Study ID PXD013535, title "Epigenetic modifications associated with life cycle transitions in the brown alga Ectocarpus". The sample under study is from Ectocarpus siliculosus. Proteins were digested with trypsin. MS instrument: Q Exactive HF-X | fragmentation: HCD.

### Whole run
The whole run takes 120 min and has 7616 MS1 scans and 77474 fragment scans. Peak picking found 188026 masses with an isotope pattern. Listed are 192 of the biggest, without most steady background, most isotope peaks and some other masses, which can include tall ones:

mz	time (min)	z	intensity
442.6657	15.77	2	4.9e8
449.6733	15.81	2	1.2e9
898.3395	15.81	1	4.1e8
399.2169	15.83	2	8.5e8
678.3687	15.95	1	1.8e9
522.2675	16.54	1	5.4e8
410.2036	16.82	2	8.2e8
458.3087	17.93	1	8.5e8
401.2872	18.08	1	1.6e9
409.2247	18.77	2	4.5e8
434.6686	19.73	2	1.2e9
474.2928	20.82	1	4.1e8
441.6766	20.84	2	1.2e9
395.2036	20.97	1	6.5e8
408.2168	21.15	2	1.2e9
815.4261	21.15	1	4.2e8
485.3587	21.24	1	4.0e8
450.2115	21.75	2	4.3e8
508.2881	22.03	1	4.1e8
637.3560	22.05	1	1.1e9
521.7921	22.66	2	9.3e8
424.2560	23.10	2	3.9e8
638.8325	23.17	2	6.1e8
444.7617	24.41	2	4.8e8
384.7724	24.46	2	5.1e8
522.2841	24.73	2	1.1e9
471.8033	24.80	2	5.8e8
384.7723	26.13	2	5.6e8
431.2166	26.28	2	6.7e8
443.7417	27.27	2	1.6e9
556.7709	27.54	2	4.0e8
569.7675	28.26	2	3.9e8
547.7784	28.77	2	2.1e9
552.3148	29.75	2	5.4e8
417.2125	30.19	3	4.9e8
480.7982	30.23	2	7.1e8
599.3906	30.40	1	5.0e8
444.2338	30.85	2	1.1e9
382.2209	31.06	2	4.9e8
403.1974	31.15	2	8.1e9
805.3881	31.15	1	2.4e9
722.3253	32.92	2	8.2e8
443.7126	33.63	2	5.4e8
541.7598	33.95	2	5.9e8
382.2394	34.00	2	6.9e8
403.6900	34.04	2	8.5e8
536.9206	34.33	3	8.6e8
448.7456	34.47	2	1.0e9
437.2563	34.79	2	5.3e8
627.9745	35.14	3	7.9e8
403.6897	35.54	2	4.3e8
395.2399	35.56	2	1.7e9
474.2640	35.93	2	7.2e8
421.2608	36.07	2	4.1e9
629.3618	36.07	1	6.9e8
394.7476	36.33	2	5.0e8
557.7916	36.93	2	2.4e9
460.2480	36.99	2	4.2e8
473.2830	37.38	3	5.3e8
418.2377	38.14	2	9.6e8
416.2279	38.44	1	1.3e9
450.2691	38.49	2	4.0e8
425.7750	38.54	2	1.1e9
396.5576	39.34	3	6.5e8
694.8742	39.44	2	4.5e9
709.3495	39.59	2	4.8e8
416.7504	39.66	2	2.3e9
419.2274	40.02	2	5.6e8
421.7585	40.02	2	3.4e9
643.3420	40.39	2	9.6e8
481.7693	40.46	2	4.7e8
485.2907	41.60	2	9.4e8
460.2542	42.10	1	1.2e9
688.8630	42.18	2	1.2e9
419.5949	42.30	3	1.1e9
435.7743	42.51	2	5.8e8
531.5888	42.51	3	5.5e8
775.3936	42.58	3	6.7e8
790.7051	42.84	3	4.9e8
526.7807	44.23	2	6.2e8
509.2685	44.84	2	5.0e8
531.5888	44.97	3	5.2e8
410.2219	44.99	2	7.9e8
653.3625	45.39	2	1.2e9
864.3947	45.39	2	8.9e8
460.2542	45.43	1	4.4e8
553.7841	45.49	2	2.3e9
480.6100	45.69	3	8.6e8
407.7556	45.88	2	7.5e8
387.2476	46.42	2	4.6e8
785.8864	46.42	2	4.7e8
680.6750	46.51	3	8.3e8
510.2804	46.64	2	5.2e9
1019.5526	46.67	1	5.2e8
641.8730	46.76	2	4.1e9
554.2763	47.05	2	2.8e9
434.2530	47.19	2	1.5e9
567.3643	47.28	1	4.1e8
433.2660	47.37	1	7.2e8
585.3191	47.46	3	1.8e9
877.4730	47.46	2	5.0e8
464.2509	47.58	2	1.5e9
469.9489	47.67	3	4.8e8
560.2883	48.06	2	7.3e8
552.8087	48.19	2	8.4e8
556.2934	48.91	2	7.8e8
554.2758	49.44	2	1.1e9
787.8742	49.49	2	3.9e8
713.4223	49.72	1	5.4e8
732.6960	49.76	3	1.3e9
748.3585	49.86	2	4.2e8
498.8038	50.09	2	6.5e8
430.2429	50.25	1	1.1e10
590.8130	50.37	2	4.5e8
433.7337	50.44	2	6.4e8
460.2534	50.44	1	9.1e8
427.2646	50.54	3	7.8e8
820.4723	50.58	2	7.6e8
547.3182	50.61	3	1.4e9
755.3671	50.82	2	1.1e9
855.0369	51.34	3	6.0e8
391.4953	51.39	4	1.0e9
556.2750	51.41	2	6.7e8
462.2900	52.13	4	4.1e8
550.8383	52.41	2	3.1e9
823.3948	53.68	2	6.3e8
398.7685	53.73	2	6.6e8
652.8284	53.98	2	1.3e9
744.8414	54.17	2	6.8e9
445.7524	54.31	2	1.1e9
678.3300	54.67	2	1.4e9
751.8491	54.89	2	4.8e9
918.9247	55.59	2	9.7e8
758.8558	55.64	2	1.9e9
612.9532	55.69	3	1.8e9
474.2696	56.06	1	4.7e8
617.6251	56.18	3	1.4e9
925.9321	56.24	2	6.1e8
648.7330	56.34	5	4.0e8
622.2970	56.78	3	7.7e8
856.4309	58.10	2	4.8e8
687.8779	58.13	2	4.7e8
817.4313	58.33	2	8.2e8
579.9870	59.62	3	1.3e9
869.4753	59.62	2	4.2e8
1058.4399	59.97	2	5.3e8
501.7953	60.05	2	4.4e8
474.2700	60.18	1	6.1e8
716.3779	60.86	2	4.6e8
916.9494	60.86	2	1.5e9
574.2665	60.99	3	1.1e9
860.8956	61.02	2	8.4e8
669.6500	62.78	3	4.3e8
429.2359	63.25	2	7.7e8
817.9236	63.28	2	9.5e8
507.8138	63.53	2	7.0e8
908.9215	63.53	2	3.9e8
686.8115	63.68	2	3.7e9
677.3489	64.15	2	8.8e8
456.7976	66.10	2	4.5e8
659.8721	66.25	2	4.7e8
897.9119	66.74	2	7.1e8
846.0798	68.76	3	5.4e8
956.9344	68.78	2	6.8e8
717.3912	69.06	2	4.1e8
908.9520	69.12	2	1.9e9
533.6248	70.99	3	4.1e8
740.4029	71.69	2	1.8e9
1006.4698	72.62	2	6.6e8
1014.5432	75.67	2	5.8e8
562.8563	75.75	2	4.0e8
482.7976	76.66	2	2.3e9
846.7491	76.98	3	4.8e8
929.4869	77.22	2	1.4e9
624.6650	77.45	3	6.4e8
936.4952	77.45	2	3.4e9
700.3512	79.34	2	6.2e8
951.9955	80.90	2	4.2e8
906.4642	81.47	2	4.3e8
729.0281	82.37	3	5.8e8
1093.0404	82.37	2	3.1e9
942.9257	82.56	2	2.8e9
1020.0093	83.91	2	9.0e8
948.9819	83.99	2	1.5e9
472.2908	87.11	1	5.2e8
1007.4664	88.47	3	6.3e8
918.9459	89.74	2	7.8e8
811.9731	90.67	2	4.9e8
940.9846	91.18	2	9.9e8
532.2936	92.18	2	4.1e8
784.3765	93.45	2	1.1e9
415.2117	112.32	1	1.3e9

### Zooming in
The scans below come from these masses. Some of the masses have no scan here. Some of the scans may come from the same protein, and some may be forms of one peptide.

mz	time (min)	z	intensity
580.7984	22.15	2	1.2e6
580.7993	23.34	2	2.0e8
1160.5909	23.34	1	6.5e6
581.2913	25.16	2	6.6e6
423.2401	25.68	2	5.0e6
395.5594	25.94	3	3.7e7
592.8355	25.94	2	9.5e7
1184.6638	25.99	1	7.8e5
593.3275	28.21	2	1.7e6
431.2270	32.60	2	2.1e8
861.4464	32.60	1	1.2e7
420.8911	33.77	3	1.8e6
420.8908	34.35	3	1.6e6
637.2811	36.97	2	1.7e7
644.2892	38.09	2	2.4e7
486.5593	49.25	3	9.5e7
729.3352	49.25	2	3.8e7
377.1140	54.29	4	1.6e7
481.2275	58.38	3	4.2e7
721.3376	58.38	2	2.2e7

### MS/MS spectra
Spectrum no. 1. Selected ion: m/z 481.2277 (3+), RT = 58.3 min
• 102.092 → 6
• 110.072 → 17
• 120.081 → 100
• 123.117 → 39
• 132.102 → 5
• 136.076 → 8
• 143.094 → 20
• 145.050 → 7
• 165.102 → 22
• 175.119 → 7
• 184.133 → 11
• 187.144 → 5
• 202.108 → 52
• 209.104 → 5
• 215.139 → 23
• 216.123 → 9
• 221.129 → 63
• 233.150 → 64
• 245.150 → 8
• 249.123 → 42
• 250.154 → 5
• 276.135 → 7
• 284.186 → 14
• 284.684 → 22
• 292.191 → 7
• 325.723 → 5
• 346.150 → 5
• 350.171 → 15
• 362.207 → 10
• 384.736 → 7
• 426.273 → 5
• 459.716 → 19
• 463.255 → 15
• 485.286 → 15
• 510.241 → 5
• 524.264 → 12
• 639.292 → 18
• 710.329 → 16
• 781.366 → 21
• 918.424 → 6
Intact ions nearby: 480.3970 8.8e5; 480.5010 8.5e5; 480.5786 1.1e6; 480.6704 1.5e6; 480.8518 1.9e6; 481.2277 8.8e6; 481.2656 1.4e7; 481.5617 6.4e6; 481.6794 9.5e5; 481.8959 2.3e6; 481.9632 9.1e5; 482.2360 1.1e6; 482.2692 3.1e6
Sequence: FQFTHAADFMAR (0.99)
Assigned peaks: y1 = 175.12; y4 = 524.26; y5 = 639.29; y6 = 710.33; y7 = 781.37; y9^2 = 510.24; b2 = 276.14; b8 = 918.42; b8^2 = 459.72; H immonium = 110.07; F immonium = 120.08

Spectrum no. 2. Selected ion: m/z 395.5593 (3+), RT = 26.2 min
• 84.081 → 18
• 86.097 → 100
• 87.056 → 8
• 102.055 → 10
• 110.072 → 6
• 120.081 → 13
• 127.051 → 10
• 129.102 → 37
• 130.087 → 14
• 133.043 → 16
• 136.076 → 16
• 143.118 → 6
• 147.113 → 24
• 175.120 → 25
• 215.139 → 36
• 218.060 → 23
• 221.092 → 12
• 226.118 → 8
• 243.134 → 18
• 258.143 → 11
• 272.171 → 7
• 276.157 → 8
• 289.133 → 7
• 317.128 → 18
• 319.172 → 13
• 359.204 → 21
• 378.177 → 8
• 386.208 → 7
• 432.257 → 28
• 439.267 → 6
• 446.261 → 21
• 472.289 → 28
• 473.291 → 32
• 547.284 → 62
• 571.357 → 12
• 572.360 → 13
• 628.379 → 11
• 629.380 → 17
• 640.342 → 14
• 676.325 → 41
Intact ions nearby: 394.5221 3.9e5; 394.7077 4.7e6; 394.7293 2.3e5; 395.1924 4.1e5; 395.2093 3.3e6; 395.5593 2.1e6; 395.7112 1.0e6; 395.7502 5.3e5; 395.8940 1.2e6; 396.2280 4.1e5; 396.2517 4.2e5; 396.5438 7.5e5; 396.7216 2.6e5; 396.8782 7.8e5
Sequence: KPNVSNVGLEK (0.99)
Assigned peaks: y1 = 147.11; y2 = 276.16; y4 = 446.26; b4 = 439.27; b6 = 640.34; y1-H2O = 129.10; y1-NH3 = 130.09; y2-H2O = 258.14; K-NH3 immonium = 84.08; L/I immonium = 86.10; N immonium = 87.06; E immonium = 102.06

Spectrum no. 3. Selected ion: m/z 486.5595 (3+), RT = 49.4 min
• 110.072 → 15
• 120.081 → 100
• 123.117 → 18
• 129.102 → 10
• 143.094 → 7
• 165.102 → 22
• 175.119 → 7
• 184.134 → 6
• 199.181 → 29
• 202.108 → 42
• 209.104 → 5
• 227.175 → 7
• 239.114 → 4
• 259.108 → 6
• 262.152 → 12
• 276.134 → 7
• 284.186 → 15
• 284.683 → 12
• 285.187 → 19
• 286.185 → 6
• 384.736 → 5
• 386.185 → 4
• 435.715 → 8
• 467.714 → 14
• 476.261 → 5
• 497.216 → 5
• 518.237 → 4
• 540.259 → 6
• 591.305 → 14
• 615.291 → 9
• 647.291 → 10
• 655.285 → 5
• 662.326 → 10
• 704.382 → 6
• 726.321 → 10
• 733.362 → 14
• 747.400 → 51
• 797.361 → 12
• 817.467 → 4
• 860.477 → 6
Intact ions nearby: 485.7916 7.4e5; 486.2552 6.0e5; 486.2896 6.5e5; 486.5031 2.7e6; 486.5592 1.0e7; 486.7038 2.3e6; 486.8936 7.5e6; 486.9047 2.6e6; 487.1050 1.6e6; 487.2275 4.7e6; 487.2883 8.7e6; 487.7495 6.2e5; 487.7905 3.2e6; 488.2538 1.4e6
Against scan 1, this peptide measures about 16.00 Da heavier. Recurring here: scan 1's b2 and y1. Shifted by that mass, divided by the ion's charge: that scan's y4 to 540.26, y5 to 655.29, y6 to 726.32, y7 to 797.36, y9^2 to 518.24.
Sequence: FQFTHAADFM[+15.9949]AR (0.99)
Assigned peaks: y1 = 175.12; y4 = 540.26; y5 = 655.29; y6 = 726.32; y7 = 797.36; y8^2 = 467.71; y9^2 = 518.24; b2 = 276.13; y4-CH4SO = 476.26; y6-CH4SO = 662.33; y7-CH4SO = 733.36; y8-CH4SO^2 = 435.72; y11-NH3^2 = 647.29; b2-NH3 = 259.11; internal FTH = 386.19; H immonium = 110.07; F immonium = 120.08

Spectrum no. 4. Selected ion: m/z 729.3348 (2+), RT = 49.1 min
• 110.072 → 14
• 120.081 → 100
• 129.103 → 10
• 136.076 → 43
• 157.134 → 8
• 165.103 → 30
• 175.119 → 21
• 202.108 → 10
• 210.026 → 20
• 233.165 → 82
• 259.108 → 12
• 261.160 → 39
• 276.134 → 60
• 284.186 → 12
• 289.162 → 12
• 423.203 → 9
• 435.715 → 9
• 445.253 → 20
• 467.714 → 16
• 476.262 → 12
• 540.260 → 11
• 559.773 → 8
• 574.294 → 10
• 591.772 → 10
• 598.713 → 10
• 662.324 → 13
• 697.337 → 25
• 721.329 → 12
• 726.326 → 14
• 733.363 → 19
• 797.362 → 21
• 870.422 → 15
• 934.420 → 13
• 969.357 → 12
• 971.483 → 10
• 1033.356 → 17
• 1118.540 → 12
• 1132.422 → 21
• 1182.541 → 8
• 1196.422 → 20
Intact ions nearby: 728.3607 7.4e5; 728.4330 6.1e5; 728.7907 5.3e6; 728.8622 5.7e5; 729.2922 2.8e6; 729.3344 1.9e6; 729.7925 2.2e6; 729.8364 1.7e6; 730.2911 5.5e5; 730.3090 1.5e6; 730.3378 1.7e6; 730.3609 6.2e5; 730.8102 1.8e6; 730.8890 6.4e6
The same neutral mass as scan 3, in a different charge state and at about the same time. The peaks in common include that scan's b2, y1, y4, y6, y7 and y8^2.
Sequence: FQFTHAADFM[+15.9949]AR (0.99)
Assigned peaks: y1 = 175.12; y4 = 540.26; y6 = 726.33; y7 = 797.36; y8 = 934.42; y8^2 = 467.71; y10 = 1182.54; y10^2 = 591.77; b2 = 276.13; b3 = 423.20; y4-CH4SO = 476.26; y6-CH4SO = 662.32; y7-CH4SO = 733.36; y8-CH4SO = 870.42; y8-CH4SO^2 = 435.72; y10-CH4SO = 1118.54; y10-CH4SO^2 = 559.77; b2-NH3 = 259.11; precursor-CH4SO^2 = 697.34; H immonium = 110.07; F immonium = 120.08

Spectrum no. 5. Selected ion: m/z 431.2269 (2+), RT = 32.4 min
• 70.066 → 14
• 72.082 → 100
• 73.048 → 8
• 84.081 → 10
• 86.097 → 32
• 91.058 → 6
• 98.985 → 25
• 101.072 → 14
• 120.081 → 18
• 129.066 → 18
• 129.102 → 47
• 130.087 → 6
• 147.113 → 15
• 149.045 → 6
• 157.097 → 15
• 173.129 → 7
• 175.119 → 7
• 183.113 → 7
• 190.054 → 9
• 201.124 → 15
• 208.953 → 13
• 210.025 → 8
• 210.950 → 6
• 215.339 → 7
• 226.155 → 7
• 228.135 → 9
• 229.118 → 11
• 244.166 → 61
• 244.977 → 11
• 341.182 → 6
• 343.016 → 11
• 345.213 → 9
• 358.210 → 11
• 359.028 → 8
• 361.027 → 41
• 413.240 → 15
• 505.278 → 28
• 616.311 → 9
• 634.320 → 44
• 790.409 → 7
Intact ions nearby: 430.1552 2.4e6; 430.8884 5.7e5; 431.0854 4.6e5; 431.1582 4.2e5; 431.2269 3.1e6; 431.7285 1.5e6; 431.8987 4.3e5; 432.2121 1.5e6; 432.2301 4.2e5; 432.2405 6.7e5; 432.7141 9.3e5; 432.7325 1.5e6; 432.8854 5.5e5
Sequence: AGVEFNPK (0.99)
Assigned peaks: y1 = 147.11; y2 = 244.17; y3 = 358.21; y4 = 505.28; y5 = 634.32; y7 = 790.41; b2 = 129.07; b3 = 228.14; y1-H2O = 129.10; y1-NH3 = 130.09; y2-H2O = 226.16; y3-NH3 = 341.18; y5-H2O = 616.31; a2 = 101.07; internal GV = 157.10; internal VE-CO = 201.12; internal VE = 229.12; P immonium = 70.07; V immonium = 72.08; K-NH3 immonium = 84.08; F immonium = 120.08

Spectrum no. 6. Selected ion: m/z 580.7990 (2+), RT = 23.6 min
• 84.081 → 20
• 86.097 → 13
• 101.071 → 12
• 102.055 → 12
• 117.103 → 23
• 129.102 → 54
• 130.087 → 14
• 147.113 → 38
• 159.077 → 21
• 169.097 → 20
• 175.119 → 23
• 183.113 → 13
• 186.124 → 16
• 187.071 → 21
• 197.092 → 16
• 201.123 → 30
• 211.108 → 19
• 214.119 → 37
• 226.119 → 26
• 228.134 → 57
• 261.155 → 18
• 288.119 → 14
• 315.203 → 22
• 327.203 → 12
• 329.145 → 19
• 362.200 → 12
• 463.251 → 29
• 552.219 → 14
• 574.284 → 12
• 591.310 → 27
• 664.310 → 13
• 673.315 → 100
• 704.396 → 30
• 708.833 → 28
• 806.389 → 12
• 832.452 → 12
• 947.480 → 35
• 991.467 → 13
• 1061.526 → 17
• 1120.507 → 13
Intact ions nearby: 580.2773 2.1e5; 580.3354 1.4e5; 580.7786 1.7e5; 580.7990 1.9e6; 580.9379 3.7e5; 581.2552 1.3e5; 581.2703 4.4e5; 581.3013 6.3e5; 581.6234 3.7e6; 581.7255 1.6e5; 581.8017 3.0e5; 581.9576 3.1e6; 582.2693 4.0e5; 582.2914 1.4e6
Sequence: VNDQLQTTNK (0.99)
Assigned peaks: y1 = 147.11; y2 = 261.16; y3 = 362.20; y4 = 463.25; y5 = 591.31; y6 = 704.40; y7 = 832.45; y8 = 947.48; y9 = 1061.53; b2 = 214.12; b3 = 329.15; y1-H2O = 129.10; y1-NH3 = 130.09; y5-NH3 = 574.28; b2-NH3 = 197.09; a2 = 186.12; K-NH3 immonium = 84.08; L/I immonium = 86.10; Q immonium = 101.07

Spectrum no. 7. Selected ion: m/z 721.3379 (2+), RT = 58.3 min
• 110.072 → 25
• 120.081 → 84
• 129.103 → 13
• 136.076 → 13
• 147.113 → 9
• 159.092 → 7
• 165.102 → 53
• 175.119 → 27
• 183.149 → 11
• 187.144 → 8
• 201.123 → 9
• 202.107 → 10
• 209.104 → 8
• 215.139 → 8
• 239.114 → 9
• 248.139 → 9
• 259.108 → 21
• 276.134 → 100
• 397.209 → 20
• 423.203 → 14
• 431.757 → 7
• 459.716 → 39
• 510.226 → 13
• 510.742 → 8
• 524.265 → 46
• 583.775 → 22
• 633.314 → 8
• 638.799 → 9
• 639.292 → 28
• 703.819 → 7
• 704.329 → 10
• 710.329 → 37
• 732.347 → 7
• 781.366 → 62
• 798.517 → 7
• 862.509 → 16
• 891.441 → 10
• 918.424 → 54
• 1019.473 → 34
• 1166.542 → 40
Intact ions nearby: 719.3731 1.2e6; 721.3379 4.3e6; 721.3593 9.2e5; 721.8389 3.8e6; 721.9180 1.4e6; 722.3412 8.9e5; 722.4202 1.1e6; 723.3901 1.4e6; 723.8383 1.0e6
Same neutral mass as scan 1, at another charge and at about the same time. Recurring here: that scan's b2, y1, y4, y5, y6 and y7.
Sequence: FQFTHAADFMAR (0.99)
Assigned peaks: y1 = 175.12; y4 = 524.27; y5 = 639.29; y6 = 710.33; y7 = 781.37; y9 = 1019.47; y10 = 1166.54; y10^2 = 583.78; b2 = 276.13; b3 = 423.20; b6 = 732.35; y11-H2O^2 = 638.80; b2-NH3 = 259.11; a2 = 248.14; internal HA = 209.10; internal TH = 239.11; H immonium = 110.07; F immonium = 120.08

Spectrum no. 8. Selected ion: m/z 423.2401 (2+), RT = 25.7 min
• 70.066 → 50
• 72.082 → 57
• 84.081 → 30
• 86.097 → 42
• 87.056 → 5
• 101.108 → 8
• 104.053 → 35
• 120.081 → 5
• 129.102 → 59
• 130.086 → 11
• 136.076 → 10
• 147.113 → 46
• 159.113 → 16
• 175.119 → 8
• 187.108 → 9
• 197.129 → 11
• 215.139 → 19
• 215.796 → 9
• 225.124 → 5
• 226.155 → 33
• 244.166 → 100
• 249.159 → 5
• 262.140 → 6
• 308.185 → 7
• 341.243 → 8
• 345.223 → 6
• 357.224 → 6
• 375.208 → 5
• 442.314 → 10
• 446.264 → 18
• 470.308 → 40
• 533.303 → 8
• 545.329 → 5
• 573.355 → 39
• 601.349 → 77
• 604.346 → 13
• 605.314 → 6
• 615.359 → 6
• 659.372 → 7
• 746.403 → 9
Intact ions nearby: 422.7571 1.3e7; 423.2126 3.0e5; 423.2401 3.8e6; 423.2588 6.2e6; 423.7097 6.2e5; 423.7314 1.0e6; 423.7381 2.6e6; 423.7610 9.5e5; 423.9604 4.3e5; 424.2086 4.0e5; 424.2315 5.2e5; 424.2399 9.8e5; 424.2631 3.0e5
Sequence: VSNVGLEK (0.99)
Assigned peaks: y1 = 147.11; y4 = 446.26; y5 = 545.33; y6 = 659.37; y7 = 746.40; b2 = 187.11; y1-H2O = 129.10; y1-NH3 = 130.09; a2 = 159.11; V immonium = 72.08; K-NH3 immonium = 84.08; L/I immonium = 86.10; N immonium = 87.06; K immonium = 101.11

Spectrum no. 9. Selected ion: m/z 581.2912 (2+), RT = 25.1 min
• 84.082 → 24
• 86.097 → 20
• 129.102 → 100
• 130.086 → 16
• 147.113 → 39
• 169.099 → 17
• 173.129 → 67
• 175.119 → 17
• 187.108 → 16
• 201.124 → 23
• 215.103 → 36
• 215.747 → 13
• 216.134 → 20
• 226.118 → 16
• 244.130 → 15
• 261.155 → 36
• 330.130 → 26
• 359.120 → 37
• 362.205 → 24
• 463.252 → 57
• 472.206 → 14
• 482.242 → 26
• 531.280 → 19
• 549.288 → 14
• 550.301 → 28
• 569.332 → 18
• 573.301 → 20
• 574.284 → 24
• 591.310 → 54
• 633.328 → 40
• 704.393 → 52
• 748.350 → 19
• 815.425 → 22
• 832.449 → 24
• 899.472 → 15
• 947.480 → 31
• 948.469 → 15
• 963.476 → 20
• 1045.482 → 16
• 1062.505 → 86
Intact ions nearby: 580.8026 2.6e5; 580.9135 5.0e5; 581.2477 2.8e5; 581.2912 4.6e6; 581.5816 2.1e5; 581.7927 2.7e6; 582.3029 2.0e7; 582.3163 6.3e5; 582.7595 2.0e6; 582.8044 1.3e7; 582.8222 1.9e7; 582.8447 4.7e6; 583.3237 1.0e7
Against scan 6, the neutral mass is about 0.98 Da heavier. Recurring here: scan 6's y1, y2, y3, y4, y5, y6, y7 and y8. Moved by the same mass: that scan's b2 to 215.10, b3 to 330.13, y9 to 1062.51.
Sequence: VN[+0.9840]DQLQTTNK (0.99)
Assigned peaks: y1 = 147.11; y2 = 261.16; y3 = 362.21; y4 = 463.25; y5 = 591.31; y6 = 704.39; y7 = 832.45; y8 = 947.48; y9 = 1062.51; b2 = 215.10; b3 = 330.13; y1-H2O = 129.10; y1-NH3 = 130.09; y2-NH3 = 244.13; y5-H2O = 573.30; y5-NH3 = 574.28; y7-NH3 = 815.43; y9-NH3 = 1045.48; a2 = 187.11; internal N[+0.9840]DQ = 359.12; internal N[+0.9840]DQL = 472.21; K-NH3 immonium = 84.08; L/I immonium = 86.10

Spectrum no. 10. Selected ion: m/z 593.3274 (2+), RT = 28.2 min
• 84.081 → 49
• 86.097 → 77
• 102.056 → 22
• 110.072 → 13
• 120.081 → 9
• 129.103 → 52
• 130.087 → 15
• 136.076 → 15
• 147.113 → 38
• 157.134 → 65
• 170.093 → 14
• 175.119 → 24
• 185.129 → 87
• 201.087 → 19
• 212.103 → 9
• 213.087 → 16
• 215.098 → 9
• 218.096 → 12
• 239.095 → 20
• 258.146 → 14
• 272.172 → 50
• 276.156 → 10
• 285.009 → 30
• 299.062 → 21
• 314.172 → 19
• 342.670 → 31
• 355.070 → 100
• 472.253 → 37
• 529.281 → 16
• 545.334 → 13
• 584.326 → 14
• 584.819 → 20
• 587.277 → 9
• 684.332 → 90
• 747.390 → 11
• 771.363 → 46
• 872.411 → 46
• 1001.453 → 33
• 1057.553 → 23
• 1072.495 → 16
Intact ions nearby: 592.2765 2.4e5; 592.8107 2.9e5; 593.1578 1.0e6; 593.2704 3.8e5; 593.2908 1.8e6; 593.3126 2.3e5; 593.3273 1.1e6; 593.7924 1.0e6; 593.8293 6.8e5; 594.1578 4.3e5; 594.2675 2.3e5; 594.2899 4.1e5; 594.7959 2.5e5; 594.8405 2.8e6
Sequence: KPNVSN[+0.9840]VGLEK (0.85)
Assigned peaks: y1 = 147.11; y2 = 276.16; y5 = 545.33; y7 = 747.39; y10 = 1057.55; y10^2 = 529.28; y1-H2O = 129.10; y1-NH3 = 130.09; y2-H2O = 258.15; precursor-H2O^2 = 584.33; precursor-NH3^2 = 584.82; K-NH3 immonium = 84.08; L/I immonium = 86.10; E immonium = 102.06

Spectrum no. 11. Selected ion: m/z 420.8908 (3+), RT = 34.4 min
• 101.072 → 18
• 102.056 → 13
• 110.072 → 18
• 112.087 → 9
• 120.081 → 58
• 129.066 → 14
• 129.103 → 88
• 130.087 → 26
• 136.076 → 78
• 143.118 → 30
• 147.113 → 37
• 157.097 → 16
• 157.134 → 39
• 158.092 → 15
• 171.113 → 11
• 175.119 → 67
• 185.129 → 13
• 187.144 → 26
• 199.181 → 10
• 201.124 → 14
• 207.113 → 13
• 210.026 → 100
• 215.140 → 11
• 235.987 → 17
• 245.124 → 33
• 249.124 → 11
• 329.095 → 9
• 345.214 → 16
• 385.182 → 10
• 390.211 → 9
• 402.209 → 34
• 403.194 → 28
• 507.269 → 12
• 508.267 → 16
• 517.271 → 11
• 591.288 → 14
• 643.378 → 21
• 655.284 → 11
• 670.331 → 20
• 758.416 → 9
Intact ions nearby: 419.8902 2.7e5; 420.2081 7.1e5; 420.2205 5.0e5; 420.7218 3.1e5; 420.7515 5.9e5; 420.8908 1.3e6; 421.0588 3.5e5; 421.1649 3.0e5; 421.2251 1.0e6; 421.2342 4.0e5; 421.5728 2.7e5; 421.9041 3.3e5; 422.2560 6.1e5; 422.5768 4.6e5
Against scan 5, this peptide measures about 399.21 Da heavier. Recurring here: that scan's b2 and y1. Moved by the same mass: scan 5's y2 to 643.38 (y6 here).
Sequence: AGVEFNPKDGVK (0.90)
Assigned peaks: y1 = 147.11; y6 = 643.38; y9^2 = 517.27; b2 = 129.07; y1-H2O = 129.10; y1-NH3 = 130.09; y9-H2O^2 = 508.27; a2 = 101.07; E immonium = 102.06; F immonium = 120.08

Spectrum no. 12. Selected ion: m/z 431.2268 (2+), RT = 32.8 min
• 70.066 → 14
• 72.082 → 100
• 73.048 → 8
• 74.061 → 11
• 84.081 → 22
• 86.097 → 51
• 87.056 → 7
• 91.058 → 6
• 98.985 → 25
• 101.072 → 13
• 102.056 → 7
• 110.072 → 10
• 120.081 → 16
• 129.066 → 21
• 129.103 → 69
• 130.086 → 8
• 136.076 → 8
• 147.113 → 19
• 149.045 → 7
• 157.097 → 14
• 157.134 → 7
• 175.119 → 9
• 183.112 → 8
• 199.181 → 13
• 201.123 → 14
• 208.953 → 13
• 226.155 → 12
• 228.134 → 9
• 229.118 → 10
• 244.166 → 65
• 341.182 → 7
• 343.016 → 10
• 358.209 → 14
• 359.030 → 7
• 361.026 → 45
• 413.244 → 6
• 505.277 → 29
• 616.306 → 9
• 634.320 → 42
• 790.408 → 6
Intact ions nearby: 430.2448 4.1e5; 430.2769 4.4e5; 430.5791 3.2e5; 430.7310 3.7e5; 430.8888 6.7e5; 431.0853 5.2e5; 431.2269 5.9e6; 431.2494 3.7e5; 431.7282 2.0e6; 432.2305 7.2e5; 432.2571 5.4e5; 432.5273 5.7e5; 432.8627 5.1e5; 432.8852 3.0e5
Same precursor as scan 5 and at about the same time. Recurring here: scan 5's b2, b3, y1, y2, y3, y4, y5 and y7.
Sequence: AGVEFNPK (0.99)
Assigned peaks: y1 = 147.11; y2 = 244.17; y3 = 358.21; y4 = 505.28; y5 = 634.32; y7 = 790.41; b2 = 129.07; b3 = 228.13; y1-H2O = 129.10; y1-NH3 = 130.09; y2-H2O = 226.16; y3-NH3 = 341.18; y5-H2O = 616.31; a2 = 101.07; internal GV = 157.10; internal VE-CO = 201.12; internal VE = 229.12; P immonium = 70.07; V immonium = 72.08; K-NH3 immonium = 84.08; N immonium = 87.06; E immonium = 102.06; F immonium = 120.08

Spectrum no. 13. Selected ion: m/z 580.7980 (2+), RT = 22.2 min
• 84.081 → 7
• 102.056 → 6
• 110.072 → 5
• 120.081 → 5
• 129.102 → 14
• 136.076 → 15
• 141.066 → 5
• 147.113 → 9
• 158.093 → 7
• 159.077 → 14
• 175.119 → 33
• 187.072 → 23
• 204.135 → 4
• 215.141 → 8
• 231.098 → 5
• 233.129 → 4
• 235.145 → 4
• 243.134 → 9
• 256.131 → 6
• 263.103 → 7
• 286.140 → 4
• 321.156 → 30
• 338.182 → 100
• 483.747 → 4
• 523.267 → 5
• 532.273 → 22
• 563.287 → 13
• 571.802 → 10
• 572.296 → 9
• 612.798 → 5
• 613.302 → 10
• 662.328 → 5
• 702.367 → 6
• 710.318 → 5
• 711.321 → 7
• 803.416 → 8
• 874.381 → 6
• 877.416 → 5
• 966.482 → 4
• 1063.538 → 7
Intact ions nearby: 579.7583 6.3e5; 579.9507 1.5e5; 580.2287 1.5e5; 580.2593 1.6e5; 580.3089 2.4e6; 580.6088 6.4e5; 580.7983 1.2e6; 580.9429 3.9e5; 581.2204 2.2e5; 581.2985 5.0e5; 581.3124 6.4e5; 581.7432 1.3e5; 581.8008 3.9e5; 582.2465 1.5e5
Sequence: VNDQLQTTNK (0.60)
Assigned peaks: y1 = 147.11; y1-H2O = 129.10; precursor-H2O^2 = 571.80; precursor-NH3^2 = 572.30; K-NH3 immonium = 84.08

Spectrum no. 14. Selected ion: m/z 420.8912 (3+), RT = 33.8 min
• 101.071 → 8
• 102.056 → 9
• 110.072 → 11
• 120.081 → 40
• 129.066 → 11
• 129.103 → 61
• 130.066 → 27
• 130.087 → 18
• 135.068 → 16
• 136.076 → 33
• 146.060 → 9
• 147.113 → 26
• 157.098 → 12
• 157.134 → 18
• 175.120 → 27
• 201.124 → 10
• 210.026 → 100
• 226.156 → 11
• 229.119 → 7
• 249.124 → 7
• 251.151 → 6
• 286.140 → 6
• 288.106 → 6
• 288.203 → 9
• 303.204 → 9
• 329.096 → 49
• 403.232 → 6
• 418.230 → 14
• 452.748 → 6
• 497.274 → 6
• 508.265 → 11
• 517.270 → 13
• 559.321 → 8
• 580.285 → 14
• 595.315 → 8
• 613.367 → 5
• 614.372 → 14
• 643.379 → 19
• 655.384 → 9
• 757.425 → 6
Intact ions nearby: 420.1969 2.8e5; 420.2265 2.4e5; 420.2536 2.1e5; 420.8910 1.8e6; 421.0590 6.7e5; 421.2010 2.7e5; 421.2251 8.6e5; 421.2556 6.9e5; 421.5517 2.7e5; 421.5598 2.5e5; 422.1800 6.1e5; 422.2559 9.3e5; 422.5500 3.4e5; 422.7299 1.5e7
The same precursor as scan 11. The peaks in common include that scan's b2, y1, y6 and y9^2.
Sequence: AGVEFNPKDGVK (0.99)
Assigned peaks: y1 = 147.11; y3 = 303.20; y4 = 418.23; y6 = 643.38; y7 = 757.43; y8^2 = 452.75; y9^2 = 517.27; y11^2 = 595.32; b2 = 129.07; y1-H2O = 129.10; y1-NH3 = 130.09; y9-H2O^2 = 508.27; a2 = 101.07; internal GVE = 286.14; internal PKDGV = 497.27; E immonium = 102.06; F immonium = 120.08

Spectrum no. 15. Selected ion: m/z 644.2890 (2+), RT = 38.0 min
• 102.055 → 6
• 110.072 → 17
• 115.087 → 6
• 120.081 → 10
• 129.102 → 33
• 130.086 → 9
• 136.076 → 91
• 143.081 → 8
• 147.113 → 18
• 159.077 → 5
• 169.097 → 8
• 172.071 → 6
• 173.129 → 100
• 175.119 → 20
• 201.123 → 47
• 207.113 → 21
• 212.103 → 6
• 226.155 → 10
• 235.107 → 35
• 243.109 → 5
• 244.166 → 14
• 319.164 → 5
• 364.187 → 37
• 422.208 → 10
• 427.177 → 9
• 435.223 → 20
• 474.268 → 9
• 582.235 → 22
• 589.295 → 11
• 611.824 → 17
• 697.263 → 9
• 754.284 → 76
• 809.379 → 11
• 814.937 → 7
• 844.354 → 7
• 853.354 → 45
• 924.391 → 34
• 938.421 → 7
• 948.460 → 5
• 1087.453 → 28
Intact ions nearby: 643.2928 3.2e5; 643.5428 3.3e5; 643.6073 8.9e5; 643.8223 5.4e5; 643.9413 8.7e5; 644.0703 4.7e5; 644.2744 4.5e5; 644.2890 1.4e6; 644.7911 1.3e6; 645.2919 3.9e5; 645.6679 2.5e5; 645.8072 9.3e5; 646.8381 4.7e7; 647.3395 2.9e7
Sequence: SIYAVGDC[+57.0215]C[+71.0371]TK (0.75)
Assigned peaks: y1 = 147.11; y3 = 422.21; y4 = 582.24; y5 = 697.26; y6 = 754.28; y7 = 853.35; y7^2 = 427.18; y8 = 924.39; y9 = 1087.45; b2 = 201.12; b3 = 364.19; b4 = 435.22; y1-H2O = 129.10; y1-NH3 = 130.09; a2 = 173.13; internal YA-CO = 207.11; internal YA = 235.11; Y immonium = 136.08

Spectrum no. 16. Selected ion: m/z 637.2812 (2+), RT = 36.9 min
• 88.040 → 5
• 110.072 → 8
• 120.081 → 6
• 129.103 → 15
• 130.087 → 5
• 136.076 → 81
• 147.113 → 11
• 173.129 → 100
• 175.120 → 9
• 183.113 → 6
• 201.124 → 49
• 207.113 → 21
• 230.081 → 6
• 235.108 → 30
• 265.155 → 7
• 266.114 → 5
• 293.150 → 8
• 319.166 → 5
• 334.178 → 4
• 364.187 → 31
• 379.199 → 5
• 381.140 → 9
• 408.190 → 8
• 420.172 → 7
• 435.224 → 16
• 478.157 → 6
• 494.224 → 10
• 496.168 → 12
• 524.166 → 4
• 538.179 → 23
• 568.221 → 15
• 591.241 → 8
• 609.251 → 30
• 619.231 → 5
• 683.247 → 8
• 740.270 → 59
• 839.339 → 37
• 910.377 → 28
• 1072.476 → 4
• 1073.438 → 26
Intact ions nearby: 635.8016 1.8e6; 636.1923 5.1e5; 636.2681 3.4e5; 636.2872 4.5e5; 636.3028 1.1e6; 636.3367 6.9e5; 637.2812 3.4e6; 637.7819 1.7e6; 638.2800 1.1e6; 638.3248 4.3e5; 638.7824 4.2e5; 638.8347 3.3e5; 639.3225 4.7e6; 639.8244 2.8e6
Sequence: SIYAVGDC[+57.0215]C[+57.0215]TK (0.99)
Assigned peaks: y1 = 147.11; y3 = 408.19; y4 = 568.22; y5 = 683.25; y6 = 740.27; y7 = 839.34; y7^2 = 420.17; y8 = 910.38; y9 = 1073.44; b2 = 201.12; b3 = 364.19; b4 = 435.22; y1-H2O = 129.10; y1-NH3 = 130.09; b2-H2O = 183.11; a2 = 173.13; internal YA-CO = 207.11; internal YA = 235.11; internal YAV = 334.18; D immonium = 88.04; Y immonium = 136.08

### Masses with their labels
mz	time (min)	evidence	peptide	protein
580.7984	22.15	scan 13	VNDQLQTTNK (uncertain)	Mercuric reductase A (D7G9I3), if the peptide is right
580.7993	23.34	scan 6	VNDQLQTTNK	Mercuric reductase A (D7G9I3)
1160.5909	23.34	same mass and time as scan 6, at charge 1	VNDQLQTTNK	Mercuric reductase A (D7G9I3)
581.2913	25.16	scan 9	VN[+0.9840]DQLQTTNK	Mercuric reductase A (D7G9I3)
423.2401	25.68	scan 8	VSNVGLEK	Mercuric reductase A (D7G9I3)
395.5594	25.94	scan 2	KPNVSNVGLEK	Mercuric reductase A (D7G9I3)
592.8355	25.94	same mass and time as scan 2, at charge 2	KPNVSNVGLEK	Mercuric reductase A (D7G9I3)
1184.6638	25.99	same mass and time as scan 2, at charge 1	KPNVSNVGLEK	Mercuric reductase A (D7G9I3)
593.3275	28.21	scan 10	KPNVSN[+0.9840]VGLEK	Mercuric reductase A (D7G9I3)
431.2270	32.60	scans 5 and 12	AGVEFNPK	Mercuric reductase A (D7G9I3)
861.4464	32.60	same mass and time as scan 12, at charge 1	AGVEFNPK	Mercuric reductase A (D7G9I3)
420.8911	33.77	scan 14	AGVEFNPKDGVK	Mercuric reductase A (D7G9I3)
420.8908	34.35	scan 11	AGVEFNPKDGVK	Mercuric reductase A (D7G9I3)
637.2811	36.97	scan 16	SIYAVGDC[+57.0215]C[+57.0215]TK	Mercuric reductase A (D7G9I3)
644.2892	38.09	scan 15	SIYAVGDC[+57.0215]C[+71.0371]TK (uncertain)	Mercuric reductase A (D7G9I3), if the peptide is right
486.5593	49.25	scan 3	FQFTHAADFM[+15.9949]AR	Mercuric reductase A (D7G9I3)
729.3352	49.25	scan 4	FQFTHAADFM[+15.9949]AR	Mercuric reductase A (D7G9I3)
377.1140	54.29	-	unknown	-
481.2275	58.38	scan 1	FQFTHAADFMAR	Mercuric reductase A (D7G9I3)
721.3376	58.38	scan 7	FQFTHAADFMAR	Mercuric reductase A (D7G9I3)

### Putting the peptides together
- Scans 1, 2, 3, 4, 5, 6, 7, 8, 9, 10, 11, 12, 14 and 16: 7 peptides of Mercuric reductase A (Esi_0098_0083, D7G9I3). These scans cover residues 192-247 of its 399 residues. Scans 13 and 15 may belong here too.